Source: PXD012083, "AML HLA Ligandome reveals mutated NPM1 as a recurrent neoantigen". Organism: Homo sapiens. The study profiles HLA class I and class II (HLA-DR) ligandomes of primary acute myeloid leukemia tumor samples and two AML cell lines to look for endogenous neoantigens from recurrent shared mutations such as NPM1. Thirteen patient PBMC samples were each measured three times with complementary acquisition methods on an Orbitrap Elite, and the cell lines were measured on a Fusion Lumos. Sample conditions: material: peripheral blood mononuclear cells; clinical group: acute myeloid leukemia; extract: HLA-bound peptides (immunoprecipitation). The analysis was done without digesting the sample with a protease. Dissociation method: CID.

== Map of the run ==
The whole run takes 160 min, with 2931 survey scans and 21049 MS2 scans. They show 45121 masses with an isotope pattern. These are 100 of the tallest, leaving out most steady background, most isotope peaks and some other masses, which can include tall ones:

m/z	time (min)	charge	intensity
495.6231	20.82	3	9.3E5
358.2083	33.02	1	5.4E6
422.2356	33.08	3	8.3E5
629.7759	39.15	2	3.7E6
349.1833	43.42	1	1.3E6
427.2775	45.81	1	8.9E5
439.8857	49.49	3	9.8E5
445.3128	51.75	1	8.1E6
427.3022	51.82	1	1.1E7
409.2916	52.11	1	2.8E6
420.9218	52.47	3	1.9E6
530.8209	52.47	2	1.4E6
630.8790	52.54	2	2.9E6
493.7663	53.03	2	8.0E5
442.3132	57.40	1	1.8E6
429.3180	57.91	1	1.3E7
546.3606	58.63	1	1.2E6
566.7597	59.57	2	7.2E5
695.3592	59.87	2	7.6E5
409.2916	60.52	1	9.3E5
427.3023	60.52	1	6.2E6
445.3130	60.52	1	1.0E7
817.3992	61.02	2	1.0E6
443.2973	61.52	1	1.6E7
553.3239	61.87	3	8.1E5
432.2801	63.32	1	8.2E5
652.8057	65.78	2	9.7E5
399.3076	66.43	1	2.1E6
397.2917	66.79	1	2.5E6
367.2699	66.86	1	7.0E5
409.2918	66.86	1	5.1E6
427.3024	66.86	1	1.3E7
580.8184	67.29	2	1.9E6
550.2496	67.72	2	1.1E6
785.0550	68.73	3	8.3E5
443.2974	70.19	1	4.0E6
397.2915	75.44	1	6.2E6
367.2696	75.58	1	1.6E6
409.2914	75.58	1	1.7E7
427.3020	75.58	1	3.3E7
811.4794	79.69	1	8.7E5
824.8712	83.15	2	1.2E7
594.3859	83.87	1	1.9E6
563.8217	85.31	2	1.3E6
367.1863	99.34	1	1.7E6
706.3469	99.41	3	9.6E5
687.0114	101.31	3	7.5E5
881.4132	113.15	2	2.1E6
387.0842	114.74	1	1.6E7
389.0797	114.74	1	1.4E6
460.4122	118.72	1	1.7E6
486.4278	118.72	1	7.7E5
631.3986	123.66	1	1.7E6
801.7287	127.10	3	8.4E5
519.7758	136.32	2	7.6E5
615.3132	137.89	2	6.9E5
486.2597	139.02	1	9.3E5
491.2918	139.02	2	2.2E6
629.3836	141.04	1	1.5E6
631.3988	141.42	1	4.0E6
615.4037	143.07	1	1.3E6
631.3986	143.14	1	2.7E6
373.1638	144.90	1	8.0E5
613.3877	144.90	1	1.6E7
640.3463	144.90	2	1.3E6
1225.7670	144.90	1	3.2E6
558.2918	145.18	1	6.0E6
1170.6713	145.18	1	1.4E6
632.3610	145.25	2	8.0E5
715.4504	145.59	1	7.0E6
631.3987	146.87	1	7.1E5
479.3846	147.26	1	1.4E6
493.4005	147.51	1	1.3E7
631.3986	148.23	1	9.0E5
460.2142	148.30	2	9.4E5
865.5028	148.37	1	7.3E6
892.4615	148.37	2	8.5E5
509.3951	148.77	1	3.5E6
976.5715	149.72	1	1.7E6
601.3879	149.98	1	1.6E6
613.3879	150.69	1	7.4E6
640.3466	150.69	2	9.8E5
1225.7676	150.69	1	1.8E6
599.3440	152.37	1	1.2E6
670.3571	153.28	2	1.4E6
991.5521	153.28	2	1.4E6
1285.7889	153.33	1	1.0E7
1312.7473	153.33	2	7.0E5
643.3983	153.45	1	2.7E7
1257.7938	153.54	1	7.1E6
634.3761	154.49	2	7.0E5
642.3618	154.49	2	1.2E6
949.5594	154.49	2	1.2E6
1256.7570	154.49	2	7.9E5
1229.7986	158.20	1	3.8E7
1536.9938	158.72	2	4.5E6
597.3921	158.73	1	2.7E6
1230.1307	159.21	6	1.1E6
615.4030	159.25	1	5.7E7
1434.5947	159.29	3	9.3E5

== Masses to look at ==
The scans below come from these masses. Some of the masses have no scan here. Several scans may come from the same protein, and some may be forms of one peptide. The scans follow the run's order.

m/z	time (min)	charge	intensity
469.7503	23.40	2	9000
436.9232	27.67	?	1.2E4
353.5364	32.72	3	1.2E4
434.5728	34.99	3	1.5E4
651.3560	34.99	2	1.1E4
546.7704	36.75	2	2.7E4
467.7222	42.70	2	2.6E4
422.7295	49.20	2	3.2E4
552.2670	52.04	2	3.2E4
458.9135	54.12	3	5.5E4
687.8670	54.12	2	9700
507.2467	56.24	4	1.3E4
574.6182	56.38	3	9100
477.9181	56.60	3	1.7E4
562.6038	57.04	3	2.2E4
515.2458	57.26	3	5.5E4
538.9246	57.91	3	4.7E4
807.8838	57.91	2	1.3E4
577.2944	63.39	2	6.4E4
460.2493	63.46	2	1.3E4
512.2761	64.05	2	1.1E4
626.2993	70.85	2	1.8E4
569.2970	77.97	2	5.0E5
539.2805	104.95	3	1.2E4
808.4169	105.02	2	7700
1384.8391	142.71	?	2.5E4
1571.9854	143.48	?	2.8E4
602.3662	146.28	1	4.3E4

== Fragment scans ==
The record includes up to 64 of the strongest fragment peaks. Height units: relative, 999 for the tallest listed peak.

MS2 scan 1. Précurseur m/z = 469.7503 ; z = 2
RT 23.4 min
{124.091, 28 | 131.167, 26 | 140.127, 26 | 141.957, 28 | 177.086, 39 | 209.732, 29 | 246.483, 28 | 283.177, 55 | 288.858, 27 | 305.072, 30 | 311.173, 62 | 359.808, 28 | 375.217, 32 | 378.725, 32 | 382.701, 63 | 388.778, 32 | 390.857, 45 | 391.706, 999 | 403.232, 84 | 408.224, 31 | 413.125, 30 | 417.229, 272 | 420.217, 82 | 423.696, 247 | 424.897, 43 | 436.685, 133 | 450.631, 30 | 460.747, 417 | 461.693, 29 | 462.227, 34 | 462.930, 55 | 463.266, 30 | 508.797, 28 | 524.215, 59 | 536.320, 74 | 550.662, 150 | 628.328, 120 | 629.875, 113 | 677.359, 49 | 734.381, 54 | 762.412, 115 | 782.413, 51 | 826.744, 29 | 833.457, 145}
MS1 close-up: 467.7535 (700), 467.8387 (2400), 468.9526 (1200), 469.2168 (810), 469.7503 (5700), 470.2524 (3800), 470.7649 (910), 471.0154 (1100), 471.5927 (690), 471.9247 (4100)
Best candidate: VGPGPKPEAS - confident, 99%
From: IST1 homolog (IST1, P53990)
Ion assignments: 177.09 is y2, 283.18 is a4, 311.17 is b4, 382.70 is y8-H2O++, 391.71 is y8++, 408.22 is b5, 417.23 is b9++, 420.22 is y9++, 460.75 is prec-H2O++, 536.32 is b6, 628.33 is y6, 762.41 is b8, 782.41 is y8, 833.46 is b9

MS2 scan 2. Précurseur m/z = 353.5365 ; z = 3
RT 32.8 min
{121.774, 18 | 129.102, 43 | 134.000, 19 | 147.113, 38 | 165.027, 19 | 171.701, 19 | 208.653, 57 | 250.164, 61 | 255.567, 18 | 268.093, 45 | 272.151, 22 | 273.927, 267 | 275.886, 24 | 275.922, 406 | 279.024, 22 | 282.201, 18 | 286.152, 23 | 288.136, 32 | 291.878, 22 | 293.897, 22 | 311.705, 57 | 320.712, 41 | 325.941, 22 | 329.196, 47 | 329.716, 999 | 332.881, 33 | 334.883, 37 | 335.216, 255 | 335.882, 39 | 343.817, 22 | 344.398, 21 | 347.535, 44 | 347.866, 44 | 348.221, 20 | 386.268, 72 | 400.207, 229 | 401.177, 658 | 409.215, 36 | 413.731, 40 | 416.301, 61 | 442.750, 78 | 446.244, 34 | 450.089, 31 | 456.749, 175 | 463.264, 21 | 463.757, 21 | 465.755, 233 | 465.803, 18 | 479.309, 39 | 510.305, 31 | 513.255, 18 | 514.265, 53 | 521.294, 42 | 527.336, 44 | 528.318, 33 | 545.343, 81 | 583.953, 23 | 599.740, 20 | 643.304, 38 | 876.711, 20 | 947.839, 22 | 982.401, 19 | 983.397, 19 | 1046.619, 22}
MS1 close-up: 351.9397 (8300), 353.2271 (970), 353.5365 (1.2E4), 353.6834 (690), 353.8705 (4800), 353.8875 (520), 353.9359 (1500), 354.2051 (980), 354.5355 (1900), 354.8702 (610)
Best candidate: REDLERLK - confident, 99%
From: Small ribosomal subunit protein uS13 (RPS18, P62269)
Ion assignments: 129.10 is y1-H2O, 147.11 is y1, 208.65 is y3++, 286.15 is b2, 320.71 is y5-H2O++, 329.72 is y5++, 347.54 is prec-H2O+++, 347.87 is prec-NH3+++, 400.21 is b6++, 401.18 is b3, 416.30 is y3, 442.75 is y7-H2O++, 456.75 is b7++, 514.27 is b4, 527.34 is y4-H2O, 528.32 is y4-NH3, 545.34 is y4, 643.30 is b5

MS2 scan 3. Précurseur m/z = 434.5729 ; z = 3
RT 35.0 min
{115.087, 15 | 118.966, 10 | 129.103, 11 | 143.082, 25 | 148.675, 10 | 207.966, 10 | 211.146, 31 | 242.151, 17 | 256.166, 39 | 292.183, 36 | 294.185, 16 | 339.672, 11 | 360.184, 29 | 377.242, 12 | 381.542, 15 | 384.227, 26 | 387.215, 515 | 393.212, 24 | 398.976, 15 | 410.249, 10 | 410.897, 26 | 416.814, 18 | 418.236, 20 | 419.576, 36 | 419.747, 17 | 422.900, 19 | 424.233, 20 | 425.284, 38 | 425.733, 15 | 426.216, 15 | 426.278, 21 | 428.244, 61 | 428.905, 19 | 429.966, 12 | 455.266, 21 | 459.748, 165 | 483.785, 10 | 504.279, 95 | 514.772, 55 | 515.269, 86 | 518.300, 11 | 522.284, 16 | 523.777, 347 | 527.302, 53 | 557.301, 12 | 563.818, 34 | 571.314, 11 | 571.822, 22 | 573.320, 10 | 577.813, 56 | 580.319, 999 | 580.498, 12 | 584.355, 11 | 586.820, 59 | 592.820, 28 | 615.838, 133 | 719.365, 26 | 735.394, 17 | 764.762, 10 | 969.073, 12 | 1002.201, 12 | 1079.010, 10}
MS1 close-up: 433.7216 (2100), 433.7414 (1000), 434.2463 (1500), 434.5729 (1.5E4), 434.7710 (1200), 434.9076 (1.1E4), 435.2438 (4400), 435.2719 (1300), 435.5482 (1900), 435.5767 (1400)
Best candidate: AALQAKSDEKAAV - confident, 99%
From: Large ribosomal subunit protein uL4 (RPL4, P36578)
Ion assignments: 115.09 is a2, 143.08 is b2, 242.15 is y3-H2O, 256.17 is b3, 292.18 is b6++, 360.18 is y7++, 384.23 is b4, 387.22 is y11+++, 393.21 is b8++, 410.90 is y12+++, 424.23 is y8++, 428.91 is prec-NH3+++, 455.27 is b5, 459.75 is y9++, 514.77 is y10-H2O++, 515.27 is y10-NH3++, 523.78 is y10++, 557.30 is b11++, 571.31 is y11-H2O++, 580.32 is y11++, 592.82 is b12++, 615.84 is y12++, 719.37 is y7

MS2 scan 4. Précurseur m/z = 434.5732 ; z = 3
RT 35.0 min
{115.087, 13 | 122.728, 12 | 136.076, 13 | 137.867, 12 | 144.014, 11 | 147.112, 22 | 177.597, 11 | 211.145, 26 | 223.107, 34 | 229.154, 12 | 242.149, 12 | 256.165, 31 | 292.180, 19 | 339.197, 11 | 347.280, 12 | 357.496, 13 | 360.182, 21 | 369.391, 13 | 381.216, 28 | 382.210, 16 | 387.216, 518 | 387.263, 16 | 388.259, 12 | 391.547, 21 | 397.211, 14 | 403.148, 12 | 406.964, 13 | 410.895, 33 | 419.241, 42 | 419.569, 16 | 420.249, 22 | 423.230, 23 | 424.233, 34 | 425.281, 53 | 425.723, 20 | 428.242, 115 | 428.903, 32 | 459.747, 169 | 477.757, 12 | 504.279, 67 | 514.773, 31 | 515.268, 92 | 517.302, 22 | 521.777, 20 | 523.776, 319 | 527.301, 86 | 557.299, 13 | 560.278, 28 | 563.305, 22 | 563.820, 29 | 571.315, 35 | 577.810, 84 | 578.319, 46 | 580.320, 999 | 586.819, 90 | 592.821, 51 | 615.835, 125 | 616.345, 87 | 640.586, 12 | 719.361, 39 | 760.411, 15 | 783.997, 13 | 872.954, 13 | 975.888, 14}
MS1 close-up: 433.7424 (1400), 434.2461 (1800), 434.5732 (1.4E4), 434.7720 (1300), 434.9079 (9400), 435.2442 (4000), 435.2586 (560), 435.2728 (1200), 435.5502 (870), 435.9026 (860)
The same precursor as scan 3 and at about the same time. Shared peaks include that scan's y7++, y8++, y9++, y10++, y11++, y11+++, y12++ and y12+++.
Best candidate: AALQAKSDEKAAV - confident, 99%
From: Large ribosomal subunit protein uL4 (RPL4, P36578)
Ion assignments: 115.09 is a2, 242.15 is y3-H2O, 256.17 is b3, 292.18 is b6++, 360.18 is y7++, 387.22 is y11+++, 388.26 is y4, 410.90 is y12+++, 424.23 is y8++, 428.90 is prec-NH3+++, 459.75 is y9++, 514.77 is y10-H2O++, 515.27 is y10-NH3++, 517.30 is y5, 521.78 is b10++, 523.78 is y10++, 557.30 is b11++, 571.32 is y11-H2O++, 580.32 is y11++, 592.82 is b12++, 615.84 is y12++, 719.36 is y7

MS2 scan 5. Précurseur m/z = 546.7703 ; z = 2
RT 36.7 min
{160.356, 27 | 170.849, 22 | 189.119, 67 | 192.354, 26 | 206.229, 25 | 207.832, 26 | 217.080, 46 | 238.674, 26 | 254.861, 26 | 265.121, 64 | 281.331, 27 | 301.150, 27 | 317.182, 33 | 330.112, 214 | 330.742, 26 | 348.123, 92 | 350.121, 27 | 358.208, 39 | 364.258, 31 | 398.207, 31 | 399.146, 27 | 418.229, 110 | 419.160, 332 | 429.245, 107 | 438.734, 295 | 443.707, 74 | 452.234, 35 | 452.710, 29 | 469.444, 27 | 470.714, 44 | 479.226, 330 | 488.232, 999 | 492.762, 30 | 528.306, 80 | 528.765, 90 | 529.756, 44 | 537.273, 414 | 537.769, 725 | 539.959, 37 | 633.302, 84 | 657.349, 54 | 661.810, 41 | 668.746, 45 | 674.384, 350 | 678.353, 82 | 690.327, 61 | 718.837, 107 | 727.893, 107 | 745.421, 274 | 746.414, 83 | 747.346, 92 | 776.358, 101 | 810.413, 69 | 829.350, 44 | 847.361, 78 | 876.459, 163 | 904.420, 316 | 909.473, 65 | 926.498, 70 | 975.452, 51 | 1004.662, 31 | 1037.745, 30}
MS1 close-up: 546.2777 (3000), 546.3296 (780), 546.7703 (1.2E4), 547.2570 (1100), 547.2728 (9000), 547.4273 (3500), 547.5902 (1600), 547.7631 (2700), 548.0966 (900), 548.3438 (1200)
Best candidate: DTMAQKTQAV - confident, 99%
From: C5a anaphylatoxin chemotactic receptor 1 (C5AR1, P21730)
Ion assignments: 217.08 is b2, 301.15 is int TQA, 317.18 is y3, 330.11 is b3-H2O, 348.12 is b3, 358.21 is int QKT, 418.23 is y4, 419.16 is b4, 429.25 is int AQKT, 438.73 is y8++, 443.71 is b8-H2O++, 452.71 is b8++, 479.23 is b9-H2O++, 488.23 is b9++, 537.77 is prec-H2O++, 657.35 is y6-NH3, 674.38 is y6, 745.42 is y7, 776.36 is b7, 876.46 is y8, 904.42 is b8, 975.45 is b9

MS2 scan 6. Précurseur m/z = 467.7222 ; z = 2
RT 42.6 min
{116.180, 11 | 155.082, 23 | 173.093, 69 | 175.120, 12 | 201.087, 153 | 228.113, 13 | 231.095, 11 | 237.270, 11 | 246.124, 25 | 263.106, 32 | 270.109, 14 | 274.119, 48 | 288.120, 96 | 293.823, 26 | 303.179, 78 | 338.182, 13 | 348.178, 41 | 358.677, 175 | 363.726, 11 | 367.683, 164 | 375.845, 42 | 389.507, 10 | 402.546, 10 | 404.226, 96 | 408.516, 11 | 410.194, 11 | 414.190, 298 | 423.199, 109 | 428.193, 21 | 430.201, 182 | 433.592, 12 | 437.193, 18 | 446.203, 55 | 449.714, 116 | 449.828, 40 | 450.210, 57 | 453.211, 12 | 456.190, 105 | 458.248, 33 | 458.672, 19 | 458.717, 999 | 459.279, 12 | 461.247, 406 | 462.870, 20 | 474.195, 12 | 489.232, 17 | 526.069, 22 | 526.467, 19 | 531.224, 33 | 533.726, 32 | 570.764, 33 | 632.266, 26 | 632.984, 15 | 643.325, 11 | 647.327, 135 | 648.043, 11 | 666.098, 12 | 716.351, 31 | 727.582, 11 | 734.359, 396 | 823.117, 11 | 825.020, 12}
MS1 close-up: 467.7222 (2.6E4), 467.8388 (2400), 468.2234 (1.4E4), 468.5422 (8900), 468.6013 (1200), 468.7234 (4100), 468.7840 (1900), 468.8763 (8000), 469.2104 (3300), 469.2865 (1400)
Best candidate: AESWGTGRA - confident, 99%
From: Large ribosomal subunit protein uL4 (RPL4, P36578)
Ion assignments: 173.09 is a2, 201.09 is b2, 246.12 is int SW-CO, 270.11 is b3-H2O, 274.12 is int SW, 288.12 is b3, 303.18 is y3, 358.68 is y7-H2O++, 367.68 is y7++, 404.23 is y4, 414.19 is b8-H2O++, 423.20 is b8++, 446.20 is a4, 456.19 is b4-H2O, 458.72 is prec-H2O++, 461.25 is y5, 474.20 is b4, 531.22 is b5, 632.27 is b6, 647.33 is y6, 716.35 is y7-H2O, 734.36 is y7

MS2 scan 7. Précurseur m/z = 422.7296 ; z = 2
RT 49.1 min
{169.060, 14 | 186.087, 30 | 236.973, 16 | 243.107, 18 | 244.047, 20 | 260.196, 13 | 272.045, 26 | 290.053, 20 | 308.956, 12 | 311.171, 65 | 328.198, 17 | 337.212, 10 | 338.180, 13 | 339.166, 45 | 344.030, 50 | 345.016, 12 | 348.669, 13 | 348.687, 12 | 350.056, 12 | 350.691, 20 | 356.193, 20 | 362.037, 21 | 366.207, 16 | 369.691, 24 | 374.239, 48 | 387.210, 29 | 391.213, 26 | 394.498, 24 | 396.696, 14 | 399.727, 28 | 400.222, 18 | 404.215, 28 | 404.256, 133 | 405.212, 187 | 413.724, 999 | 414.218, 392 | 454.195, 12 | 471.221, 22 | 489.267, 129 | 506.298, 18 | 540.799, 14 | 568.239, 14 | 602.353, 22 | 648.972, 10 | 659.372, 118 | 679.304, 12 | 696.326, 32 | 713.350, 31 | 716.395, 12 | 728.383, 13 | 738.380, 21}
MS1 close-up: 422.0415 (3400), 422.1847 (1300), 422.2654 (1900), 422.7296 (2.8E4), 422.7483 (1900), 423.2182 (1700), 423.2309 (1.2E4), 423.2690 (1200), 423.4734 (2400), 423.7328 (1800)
Best candidate: ANGLDNKL - confident, 99%
From: Small ribosomal subunit protein uS13 (RPS18, P62269)
Ion assignments: 169.06 is b2-NH3, 186.09 is b2, 243.11 is b3, 260.20 is y2, 328.20 is a4, 338.18 is b4-H2O, 339.17 is b4-NH3, 348.67 is b7-NH3++, 356.19 is b4, 374.24 is y3, 387.21 is y7++, 413.72 is prec-H2O++, 414.22 is prec-NH3++, 454.20 is b5-NH3, 471.22 is b5, 489.27 is y4, 568.24 is b6-NH3, 602.35 is y5, 659.37 is y6, 696.33 is b7-NH3, 713.35 is b7

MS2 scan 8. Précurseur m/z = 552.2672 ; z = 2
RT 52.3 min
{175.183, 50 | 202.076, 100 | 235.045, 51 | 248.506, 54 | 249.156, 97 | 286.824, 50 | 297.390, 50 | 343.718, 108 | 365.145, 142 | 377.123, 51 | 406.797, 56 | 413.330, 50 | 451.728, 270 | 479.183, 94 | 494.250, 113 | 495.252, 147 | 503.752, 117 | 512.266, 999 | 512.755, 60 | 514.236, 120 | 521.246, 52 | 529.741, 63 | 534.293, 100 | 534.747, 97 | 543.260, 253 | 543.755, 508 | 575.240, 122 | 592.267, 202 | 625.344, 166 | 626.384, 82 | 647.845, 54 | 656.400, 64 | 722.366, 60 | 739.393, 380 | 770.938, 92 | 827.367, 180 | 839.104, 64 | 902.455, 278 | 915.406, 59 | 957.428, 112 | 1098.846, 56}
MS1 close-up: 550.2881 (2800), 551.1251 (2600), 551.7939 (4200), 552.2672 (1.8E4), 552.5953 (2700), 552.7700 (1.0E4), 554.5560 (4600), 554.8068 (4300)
Best candidate: SNYNLPMHK - confident, 99%
From: Large ribosomal subunit protein uL4 (RPL4, P36578)
Ion assignments: 365.15 is b3, 451.73 is y7++, 479.18 is b4, 512.27 is y4, 543.26 is prec-H2O++, 543.76 is prec-NH3++, 575.24 is b5-NH3, 592.27 is b5, 625.34 is y5, 722.37 is y6-NH3, 739.39 is y6, 902.46 is y7, 957.43 is b8

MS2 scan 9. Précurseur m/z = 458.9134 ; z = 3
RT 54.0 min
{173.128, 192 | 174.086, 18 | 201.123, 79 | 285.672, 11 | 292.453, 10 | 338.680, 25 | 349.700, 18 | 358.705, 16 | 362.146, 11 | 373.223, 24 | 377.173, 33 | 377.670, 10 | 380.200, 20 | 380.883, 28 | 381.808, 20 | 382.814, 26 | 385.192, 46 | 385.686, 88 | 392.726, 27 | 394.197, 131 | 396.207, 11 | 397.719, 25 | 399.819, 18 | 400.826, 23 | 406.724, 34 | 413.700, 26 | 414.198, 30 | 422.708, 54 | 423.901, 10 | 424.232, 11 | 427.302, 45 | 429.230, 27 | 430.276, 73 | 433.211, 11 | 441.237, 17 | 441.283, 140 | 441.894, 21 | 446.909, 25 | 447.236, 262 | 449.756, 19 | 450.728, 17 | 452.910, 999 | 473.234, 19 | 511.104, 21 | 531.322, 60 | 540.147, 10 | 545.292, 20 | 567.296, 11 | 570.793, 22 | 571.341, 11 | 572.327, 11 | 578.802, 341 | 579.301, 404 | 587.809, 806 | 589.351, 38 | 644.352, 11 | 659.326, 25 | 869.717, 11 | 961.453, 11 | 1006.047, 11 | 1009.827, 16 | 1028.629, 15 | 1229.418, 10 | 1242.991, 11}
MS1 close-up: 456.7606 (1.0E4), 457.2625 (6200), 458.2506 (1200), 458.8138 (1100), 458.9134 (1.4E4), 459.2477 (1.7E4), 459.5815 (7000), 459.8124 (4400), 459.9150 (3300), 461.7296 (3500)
Best candidate: SLGRMNQGTARLA - confident, 99%
From: Matrin-3 (MATR3, P43243)
Ion assignments: 173.13 is a2, 201.12 is b2, 285.67 is y6-H2O++, 349.70 is y7-H2O++, 358.71 is y7++, 385.19 is b7-H2O++, 385.69 is b7-NH3++, 394.20 is b7++, 406.72 is y8-H2O++, 413.70 is b8-H2O++, 414.20 is b8-NH3++, 422.71 is b8++, 430.28 is y4, 452.91 is prec-H2O+++, 473.23 is b9++, 531.32 is y5, 545.29 is b5, 578.80 is y11-H2O++, 579.30 is y11-NH3++, 587.81 is y11++, 644.35 is y12++, 659.33 is b6

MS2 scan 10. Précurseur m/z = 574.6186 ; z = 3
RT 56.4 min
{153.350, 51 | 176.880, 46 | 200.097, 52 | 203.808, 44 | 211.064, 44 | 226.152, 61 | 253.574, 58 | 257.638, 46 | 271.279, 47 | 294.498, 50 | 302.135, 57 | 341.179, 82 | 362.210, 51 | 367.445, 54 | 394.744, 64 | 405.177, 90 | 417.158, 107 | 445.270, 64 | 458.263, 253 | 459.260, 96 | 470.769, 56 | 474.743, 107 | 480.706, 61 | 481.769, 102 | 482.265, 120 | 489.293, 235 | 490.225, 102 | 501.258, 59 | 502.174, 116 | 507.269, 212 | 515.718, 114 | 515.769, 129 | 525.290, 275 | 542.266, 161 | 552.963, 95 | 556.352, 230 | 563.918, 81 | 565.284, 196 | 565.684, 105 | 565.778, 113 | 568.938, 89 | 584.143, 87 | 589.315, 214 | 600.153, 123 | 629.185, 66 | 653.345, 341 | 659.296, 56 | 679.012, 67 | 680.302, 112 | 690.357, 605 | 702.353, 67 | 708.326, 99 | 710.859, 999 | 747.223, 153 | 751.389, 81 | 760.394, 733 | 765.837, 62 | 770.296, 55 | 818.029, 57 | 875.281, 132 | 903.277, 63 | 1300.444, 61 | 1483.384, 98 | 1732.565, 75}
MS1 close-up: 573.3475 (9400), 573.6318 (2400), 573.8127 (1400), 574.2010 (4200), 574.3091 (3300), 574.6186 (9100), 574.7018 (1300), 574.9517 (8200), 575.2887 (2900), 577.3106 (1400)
Best candidate: SDVDQQSSSSRLRSAV - probable, 90%
From: SUN domain-containing protein 2 (SUN2, Q9UH99)
Ion assignments: 302.14 is b3, 394.74 is y7++, 417.16 is b4, 481.77 is y9++, 507.27 is y14+++, 525.29 is y10++, 568.94 is prec-NH3+++, 589.32 is y11++, 653.35 is y12++, 702.35 is y13-NH3++, 710.86 is y13++, 751.39 is y14-H2O++, 760.39 is y14++

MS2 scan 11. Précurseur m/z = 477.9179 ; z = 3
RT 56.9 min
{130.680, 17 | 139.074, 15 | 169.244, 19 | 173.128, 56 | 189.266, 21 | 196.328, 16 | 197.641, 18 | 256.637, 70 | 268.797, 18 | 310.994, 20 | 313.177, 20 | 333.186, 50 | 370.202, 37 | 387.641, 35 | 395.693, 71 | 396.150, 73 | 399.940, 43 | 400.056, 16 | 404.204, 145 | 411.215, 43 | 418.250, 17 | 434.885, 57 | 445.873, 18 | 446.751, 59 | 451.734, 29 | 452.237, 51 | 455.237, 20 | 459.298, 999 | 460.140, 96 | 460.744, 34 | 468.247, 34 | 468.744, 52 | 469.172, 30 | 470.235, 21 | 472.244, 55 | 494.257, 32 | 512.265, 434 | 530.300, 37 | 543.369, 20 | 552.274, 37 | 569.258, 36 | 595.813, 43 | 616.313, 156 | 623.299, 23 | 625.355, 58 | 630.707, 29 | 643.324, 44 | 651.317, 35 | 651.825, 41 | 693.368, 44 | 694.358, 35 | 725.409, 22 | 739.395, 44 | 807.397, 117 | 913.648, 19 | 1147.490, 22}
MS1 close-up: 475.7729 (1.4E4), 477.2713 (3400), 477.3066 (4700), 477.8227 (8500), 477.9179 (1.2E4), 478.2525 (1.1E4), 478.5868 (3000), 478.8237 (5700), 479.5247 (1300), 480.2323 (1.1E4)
Against scan 8, this peptide measures about 328.21 Da heavier. The peaks in common include that scan's y4, y5, y6 and y7++. Shifted by that mass: scan 8's b3 to 693.37 (b6 here), b4 to 807.40 (b7 here).
Best candidate: SLKSNYNLPMHK - confident, 99%
From: Large ribosomal subunit protein uL4 (RPL4, P36578)
Ion assignments: 173.13 is a2, 256.64 is y4++, 313.18 is y5++, 370.20 is y6++, 395.69 is b7-NH3++, 404.20 is b7++, 411.22 is y10+++, 451.73 is y7++, 452.24 is b8-NH3++, 460.74 is b8++, 472.24 is prec-NH3+++, 494.26 is y4-H2O, 512.27 is y4, 530.30 is b5, 552.27 is y9++, 616.31 is y10++, 625.36 is y5, 643.32 is b11++, 693.37 is b6, 739.40 is y6, 807.40 is b7

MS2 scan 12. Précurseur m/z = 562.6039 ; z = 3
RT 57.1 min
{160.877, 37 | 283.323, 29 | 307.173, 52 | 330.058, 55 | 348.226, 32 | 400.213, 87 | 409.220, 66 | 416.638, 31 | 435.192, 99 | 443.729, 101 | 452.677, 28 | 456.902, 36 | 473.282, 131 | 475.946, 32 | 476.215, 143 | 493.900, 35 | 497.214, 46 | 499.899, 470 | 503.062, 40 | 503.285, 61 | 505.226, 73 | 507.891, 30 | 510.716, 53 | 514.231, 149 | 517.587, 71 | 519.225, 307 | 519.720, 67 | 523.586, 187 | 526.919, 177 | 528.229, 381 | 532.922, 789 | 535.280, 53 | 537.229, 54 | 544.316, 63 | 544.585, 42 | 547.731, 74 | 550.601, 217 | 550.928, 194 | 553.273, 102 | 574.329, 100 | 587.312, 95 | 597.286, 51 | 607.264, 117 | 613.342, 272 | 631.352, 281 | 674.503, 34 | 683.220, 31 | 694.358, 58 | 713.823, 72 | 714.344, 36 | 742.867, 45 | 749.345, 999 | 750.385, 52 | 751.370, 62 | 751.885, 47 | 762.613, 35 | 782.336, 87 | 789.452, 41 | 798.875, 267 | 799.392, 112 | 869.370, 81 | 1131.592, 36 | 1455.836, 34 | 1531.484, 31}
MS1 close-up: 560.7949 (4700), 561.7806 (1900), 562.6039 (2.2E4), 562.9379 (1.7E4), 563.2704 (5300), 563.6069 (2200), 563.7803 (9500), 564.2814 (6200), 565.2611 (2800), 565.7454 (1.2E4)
Best candidate: AGHQTSAESWGTGRAVA - confident, 99%
From: Large ribosomal subunit protein uL4 (RPL4, P36578)
Ion assignments: 307.17 is y7-H2O++, 400.21 is y8-H2O++, 409.22 is y8++, 435.19 is b9++, 443.73 is y9-H2O++, 473.28 is y5, 519.23 is b10-H2O++, 519.72 is b10-NH3++, 528.23 is b10++, 547.73 is b11-H2O++, 574.33 is y6, 607.26 is b12++, 613.34 is y7-H2O, 631.35 is y7, 713.82 is b14++, 749.35 is b15++, 782.34 is b8, 798.88 is b16++, 869.37 is b9

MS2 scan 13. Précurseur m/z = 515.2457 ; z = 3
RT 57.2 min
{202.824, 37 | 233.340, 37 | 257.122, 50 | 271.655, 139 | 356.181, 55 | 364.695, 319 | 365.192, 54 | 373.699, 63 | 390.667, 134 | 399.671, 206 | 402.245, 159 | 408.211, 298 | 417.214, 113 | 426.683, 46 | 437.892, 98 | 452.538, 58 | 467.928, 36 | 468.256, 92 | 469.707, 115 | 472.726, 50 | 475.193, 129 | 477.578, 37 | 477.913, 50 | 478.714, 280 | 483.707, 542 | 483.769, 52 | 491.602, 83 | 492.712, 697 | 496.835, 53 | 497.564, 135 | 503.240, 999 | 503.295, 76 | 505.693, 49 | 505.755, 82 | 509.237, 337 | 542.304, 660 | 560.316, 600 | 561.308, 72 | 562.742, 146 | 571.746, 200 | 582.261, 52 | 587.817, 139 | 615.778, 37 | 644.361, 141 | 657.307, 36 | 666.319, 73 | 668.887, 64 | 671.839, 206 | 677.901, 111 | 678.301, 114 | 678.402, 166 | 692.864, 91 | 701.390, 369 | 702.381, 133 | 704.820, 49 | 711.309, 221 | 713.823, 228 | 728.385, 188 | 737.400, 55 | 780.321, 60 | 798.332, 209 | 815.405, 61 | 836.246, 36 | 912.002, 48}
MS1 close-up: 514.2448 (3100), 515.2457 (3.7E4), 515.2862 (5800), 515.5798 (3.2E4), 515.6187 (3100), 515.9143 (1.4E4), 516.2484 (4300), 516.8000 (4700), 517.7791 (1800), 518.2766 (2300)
Best candidate: GHQTSAESWGTGRAV - confident, 99%
From: Large ribosomal subunit protein uL4 (RPL4, P36578)
Ion assignments: 271.66 is y6-H2O++, 364.70 is y7-H2O++, 365.19 is y7-NH3++, 373.70 is y7++, 390.67 is b8-H2O++, 399.67 is b8++, 402.25 is y4, 408.21 is y8-H2O++, 417.21 is y8++, 472.73 is y9-H2O++, 483.71 is b9-H2O++, 492.71 is b9++, 503.30 is y5, 509.24 is prec-H2O+++, 542.30 is y6-H2O, 560.32 is y6, 562.74 is b11-H2O++, 571.75 is b11++, 582.26 is b6, 666.32 is y13-H2O++, 678.30 is b13++, 704.82 is b14-H2O++, 711.31 is b7, 713.82 is b14++, 728.39 is y7-H2O, 780.32 is b8-H2O, 798.33 is b8, 815.41 is y8-H2O

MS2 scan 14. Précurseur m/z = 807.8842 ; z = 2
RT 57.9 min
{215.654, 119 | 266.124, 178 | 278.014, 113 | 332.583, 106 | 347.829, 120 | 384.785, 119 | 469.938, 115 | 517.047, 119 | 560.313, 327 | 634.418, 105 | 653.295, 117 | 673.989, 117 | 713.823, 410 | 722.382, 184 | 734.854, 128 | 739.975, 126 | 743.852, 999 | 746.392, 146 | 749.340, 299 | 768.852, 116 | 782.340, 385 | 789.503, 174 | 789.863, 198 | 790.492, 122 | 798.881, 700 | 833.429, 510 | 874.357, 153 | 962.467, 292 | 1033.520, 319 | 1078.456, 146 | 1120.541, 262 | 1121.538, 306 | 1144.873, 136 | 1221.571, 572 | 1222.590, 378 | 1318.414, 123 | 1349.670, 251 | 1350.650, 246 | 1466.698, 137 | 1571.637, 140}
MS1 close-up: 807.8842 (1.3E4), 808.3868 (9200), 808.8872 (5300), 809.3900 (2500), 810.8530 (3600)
Compared with scan 12, this peptide measures about 71.04 Da lighter. Shared peaks include scan 12's b8, b14++ and b15++. Shifted by that mass: that scan's y7 to 560.31 (y6 here).
Best candidate: AGHQTSAESWGTGRAV - confident, 99%
From: Large ribosomal subunit protein uL4 (RPL4, P36578)
Ion assignments: 266.12 is b3, 560.31 is y6, 653.30 is b7, 713.82 is b14++, 734.85 is y14-H2O++, 743.85 is y14++, 746.39 is y7, 749.34 is b15++, 782.34 is b8, 798.88 is prec-H2O++, 833.43 is y8, 962.47 is y9, 1120.54 is y11, 1121.54 is y11 iso1, 1221.57 is y12

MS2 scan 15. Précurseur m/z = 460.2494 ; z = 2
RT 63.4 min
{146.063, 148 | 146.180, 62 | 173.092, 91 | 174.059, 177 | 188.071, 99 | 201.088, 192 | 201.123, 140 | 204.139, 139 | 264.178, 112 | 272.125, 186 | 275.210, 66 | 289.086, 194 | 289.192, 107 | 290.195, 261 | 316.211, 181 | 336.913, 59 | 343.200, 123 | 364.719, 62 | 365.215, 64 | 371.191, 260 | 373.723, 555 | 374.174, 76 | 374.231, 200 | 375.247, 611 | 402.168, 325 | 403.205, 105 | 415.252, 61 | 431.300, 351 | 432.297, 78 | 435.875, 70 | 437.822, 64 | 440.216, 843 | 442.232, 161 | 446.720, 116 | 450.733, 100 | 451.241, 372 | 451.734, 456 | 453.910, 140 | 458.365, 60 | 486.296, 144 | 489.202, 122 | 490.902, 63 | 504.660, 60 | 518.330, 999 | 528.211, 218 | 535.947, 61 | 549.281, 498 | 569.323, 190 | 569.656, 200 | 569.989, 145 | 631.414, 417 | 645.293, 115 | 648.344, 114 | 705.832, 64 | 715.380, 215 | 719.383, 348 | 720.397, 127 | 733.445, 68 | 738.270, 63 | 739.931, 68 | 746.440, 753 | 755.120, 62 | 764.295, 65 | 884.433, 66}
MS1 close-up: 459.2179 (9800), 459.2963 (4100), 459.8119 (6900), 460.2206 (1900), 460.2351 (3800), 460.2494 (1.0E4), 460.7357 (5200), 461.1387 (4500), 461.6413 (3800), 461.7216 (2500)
Best candidate: [Acetyl]-MDLSGVKK - confident, 99%
From: RNA-binding protein with serine-rich domain 1 (RNPS1, Q15287)
Ion assignments: 146.06 is a1, 174.06 is b1, 201.12 is int LS, 275.21 is y2, 289.09 is b2, 316.21 is y6++, 364.72 is y7-H2O++, 365.22 is y7-NH3++, 373.72 is y7++, 374.17 is a3, 402.17 is b3, 431.30 is y4, 451.24 is prec-H2O++, 451.73 is prec-NH3++, 489.20 is b4, 518.33 is y5, 528.21 is b5-H2O, 631.41 is y6, 645.29 is b6, 746.44 is y7

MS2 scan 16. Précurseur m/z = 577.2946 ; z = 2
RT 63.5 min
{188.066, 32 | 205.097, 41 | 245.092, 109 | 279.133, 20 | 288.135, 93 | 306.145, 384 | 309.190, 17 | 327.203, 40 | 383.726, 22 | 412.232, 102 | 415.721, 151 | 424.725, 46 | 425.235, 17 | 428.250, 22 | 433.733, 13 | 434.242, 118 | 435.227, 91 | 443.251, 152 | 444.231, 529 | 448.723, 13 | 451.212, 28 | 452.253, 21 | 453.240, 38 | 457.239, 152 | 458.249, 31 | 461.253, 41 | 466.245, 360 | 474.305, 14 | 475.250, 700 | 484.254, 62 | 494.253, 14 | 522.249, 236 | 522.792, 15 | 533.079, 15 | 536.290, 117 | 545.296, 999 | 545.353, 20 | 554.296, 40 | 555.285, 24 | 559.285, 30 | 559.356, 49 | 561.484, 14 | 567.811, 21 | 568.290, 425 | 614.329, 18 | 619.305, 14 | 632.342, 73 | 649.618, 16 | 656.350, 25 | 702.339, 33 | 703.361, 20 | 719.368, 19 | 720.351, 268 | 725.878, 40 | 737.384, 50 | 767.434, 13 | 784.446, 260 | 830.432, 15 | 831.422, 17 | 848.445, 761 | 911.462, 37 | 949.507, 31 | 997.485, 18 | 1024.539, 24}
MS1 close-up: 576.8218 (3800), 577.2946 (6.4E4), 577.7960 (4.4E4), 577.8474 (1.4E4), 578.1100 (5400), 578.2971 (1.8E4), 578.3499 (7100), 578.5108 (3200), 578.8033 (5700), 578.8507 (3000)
Best candidate: RM[Oxidation]FAPTKTW - confident, 99%
From: Large ribosomal subunit protein uL4 (RPL4, P36578)
Ion assignments: 205.10 is y1, 288.14 is y2-H2O, 306.15 is y2, 309.19 is int PTK-H2O, 327.20 is int PTK, 415.72 is b7-H2O++, 424.73 is b7++, 428.25 is int PTKT, 434.24 is y3, 451.21 is b3, 458.25 is b4-CH4SO, 466.25 is b8-H2O++, 475.25 is b8++, 494.25 is a4, 522.25 is b4, 545.30 is prec-CH4SO++, 568.29 is prec-H2O++, 614.33 is y5-H2O, 619.31 is b5, 632.34 is y5, 656.35 is b6-CH4SO, 702.34 is b6-H2O, 720.35 is b6, 784.45 is b7-CH4SO, 830.43 is b7-H2O, 831.42 is b7-NH3, 848.45 is b7, 997.49 is y8

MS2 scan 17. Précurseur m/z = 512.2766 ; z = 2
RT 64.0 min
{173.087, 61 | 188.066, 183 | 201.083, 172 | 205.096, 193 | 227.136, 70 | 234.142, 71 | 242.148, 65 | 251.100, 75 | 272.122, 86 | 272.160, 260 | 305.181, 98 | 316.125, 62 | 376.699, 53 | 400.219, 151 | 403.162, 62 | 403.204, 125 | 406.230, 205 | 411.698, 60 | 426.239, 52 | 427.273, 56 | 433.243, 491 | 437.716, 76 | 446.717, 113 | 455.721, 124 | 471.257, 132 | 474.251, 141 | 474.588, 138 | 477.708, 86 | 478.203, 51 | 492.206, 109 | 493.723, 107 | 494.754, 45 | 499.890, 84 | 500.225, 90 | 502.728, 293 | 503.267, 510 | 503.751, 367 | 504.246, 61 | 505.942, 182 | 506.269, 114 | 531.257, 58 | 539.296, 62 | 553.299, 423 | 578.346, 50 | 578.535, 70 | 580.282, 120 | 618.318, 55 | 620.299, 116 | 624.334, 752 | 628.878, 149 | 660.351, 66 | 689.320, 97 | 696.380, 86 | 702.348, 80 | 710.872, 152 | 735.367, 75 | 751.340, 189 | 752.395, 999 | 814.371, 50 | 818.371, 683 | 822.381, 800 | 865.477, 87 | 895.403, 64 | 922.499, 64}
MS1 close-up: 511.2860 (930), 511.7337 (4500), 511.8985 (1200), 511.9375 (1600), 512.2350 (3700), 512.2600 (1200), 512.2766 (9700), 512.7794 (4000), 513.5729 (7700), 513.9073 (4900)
Best candidate: TGIQAFTASK - confident, 99%
From: Glutaryl-CoA dehydrogenase, mitochondrial (GCDH, Q92947)
Ion assignments: 234.14 is y2, 242.15 is int IQ, 272.16 is b3, 305.18 is y3, 376.70 is y7++, 400.22 is b4, 406.23 is y4, 433.24 is y8++, 471.26 is b5, 503.27 is prec-H2O++, 553.30 is y5, 618.32 is b6, 624.33 is y6, 702.35 is b7-NH3, 735.37 is y7-NH3, 752.40 is y7, 865.48 is y8, 922.50 is y9
Likely also present: AEAMKGTEW (2+, m/z 511.73): 205.10 is y1, 272.12 is b3, 403.16 is b4, 492.21 is y4, 531.26 is b5, 620.30 is y5, 751.34 is y6, 818.37 is b8, 822.38 is y7

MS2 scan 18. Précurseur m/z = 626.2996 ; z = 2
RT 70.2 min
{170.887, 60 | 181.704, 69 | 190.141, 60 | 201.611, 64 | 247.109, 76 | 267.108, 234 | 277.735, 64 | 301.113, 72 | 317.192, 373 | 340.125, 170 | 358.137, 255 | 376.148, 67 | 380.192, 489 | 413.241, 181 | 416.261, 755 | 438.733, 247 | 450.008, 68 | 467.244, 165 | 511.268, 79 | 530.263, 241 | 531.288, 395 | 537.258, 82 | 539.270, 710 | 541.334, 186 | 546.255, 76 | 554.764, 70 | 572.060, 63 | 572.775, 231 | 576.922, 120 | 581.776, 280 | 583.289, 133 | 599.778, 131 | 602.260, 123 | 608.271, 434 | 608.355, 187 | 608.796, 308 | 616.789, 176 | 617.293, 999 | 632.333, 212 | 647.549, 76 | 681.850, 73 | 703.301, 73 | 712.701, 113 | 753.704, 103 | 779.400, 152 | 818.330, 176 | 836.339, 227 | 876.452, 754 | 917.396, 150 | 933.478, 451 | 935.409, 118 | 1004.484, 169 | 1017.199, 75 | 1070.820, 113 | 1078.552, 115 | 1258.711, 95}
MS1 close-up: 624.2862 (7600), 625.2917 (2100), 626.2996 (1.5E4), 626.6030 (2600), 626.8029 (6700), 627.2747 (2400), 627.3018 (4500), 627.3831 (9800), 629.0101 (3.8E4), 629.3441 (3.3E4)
Best candidate: unidentified

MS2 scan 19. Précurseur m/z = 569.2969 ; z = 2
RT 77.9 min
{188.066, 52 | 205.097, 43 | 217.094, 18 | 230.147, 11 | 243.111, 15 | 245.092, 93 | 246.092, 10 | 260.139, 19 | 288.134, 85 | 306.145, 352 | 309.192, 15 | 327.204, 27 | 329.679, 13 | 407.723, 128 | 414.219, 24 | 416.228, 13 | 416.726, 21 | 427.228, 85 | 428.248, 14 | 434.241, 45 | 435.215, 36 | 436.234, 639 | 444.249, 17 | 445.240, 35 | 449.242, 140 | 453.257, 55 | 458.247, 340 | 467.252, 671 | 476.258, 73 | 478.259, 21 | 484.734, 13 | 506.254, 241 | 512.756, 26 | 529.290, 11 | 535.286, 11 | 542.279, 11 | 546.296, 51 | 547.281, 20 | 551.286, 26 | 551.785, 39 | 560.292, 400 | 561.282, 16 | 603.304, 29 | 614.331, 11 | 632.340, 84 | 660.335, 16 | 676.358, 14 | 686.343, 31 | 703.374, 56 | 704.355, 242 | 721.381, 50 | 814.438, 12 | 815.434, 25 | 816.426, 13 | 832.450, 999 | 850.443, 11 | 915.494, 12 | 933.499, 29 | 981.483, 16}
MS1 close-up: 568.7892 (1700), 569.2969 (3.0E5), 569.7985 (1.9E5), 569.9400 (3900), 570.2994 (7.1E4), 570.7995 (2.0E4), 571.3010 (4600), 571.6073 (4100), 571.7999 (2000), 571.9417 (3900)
Compared with scan 16, this peptide measures about 16.00 Da lighter. Recurring here: that scan's y1, y2, y3 and y5. Moved by the same mass: scan 16's b3 to 435.22, b4 to 506.25, b5 to 603.30, b6 to 704.36, b7 to 832.45.
Best candidate: RMFAPTKTW - confident, 99%
From: Large ribosomal subunit protein uL4 (RPL4, P36578)
Ion assignments: 205.10 is y1, 288.13 is y2-H2O, 306.15 is y2, 309.19 is int PTK-H2O, 327.20 is int PTK, 407.72 is b7-H2O++, 416.23 is y3-H2O, 416.73 is b7++, 428.25 is int PTKT, 434.24 is y3, 435.22 is b3, 458.25 is b8-H2O++, 467.25 is b8++, 478.26 is a4, 506.25 is b4, 535.29 is y4, 560.29 is prec-H2O++, 603.30 is b5, 614.33 is y5-H2O, 632.34 is y5, 676.36 is a6, 686.34 is b6-H2O, 703.37 is y6, 704.36 is b6, 814.44 is b7-H2O, 832.45 is b7, 850.44 is y7, 915.49 is b8-H2O, 933.50 is b8, 981.48 is y8

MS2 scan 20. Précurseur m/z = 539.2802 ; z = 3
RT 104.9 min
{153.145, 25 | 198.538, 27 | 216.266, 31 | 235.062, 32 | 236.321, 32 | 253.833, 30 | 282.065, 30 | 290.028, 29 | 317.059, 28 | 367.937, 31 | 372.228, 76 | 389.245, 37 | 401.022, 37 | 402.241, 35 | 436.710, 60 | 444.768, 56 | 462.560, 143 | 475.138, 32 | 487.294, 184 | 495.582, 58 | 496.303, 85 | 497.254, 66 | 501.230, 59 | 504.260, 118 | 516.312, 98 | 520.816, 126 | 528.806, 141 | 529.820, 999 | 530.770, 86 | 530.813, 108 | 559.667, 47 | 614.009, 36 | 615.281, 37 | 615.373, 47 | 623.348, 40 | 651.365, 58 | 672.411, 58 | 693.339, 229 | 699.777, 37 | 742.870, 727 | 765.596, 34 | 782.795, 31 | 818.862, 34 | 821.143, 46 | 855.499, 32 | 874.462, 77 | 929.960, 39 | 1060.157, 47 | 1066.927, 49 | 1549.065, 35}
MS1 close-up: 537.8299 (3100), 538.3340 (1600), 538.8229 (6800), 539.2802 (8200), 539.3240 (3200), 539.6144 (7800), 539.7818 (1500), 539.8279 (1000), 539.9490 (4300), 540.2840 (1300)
Best candidate: RAGELTEDEVERVI - probable, 90%
From: Small ribosomal subunit protein uS13 (RPS18, P62269)
Ion assignments: 436.71 is b8++, 501.23 is b9++, 516.31 is y4, 615.28 is b11++, 615.37 is y5, 693.34 is b12++, 742.87 is b13++

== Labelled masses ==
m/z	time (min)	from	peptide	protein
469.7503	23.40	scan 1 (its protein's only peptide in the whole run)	VGPGPKPEAS	IST1 (rests on one peptide)
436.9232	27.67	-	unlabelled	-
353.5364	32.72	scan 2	REDLERLK	RPS18
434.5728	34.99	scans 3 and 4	AALQAKSDEKAAV	RPL4
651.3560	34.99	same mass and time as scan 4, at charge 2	AALQAKSDEKAAV	RPL4
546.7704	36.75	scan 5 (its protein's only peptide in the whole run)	DTMAQKTQAV	C5AR1 (rests on one peptide)
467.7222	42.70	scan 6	AESWGTGRA	RPL4
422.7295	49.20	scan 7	ANGLDNKL	RPS18
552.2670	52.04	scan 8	SNYNLPMHK	RPL4
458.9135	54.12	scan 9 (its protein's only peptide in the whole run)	SLGRMNQGTARLA	MATR3 (rests on one peptide)
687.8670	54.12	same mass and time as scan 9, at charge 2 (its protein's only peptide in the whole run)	SLGRMNQGTARLA	MATR3 (rests on one peptide)
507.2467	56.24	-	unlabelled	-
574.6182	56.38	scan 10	SDVDQQSSSSRLRSAV	SUN2
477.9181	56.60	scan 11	SLKSNYNLPMHK	RPL4
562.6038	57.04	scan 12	AGHQTSAESWGTGRAVA	RPL4
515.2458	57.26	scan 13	GHQTSAESWGTGRAV	RPL4
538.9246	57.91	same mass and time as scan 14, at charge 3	AGHQTSAESWGTGRAV	RPL4
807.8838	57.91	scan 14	AGHQTSAESWGTGRAV	RPL4
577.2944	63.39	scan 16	RM[Oxidation]FAPTKTW	RPL4
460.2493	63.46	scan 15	[Acetyl]-MDLSGVKK	RNPS1
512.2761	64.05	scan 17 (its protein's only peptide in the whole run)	TGIQAFTASK	GCDH (rests on one peptide)
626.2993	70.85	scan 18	unlabelled	-
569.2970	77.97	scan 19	RMFAPTKTW	RPL4
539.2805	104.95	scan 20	RAGELTEDEVERVI	RPS18
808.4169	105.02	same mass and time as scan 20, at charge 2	RAGELTEDEVERVI	RPS18
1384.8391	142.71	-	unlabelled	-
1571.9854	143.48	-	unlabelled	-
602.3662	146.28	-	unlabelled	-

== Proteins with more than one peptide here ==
- Scans 2, 7 and 20: 3 peptides of Small ribosomal subunit protein uS13 (RPS18, P62269). These scans cover residues 55-68 and 100-115 of its 152 residues.
- Scans 3, 4, 6, 8, 11, 12, 13, 14, 16 and 19: 8 peptides of Large ribosomal subunit protein uL4 (RPL4, P36578). These scans cover residues 58-74, 100-108, 272-283 and 359-371 of its 427 residues.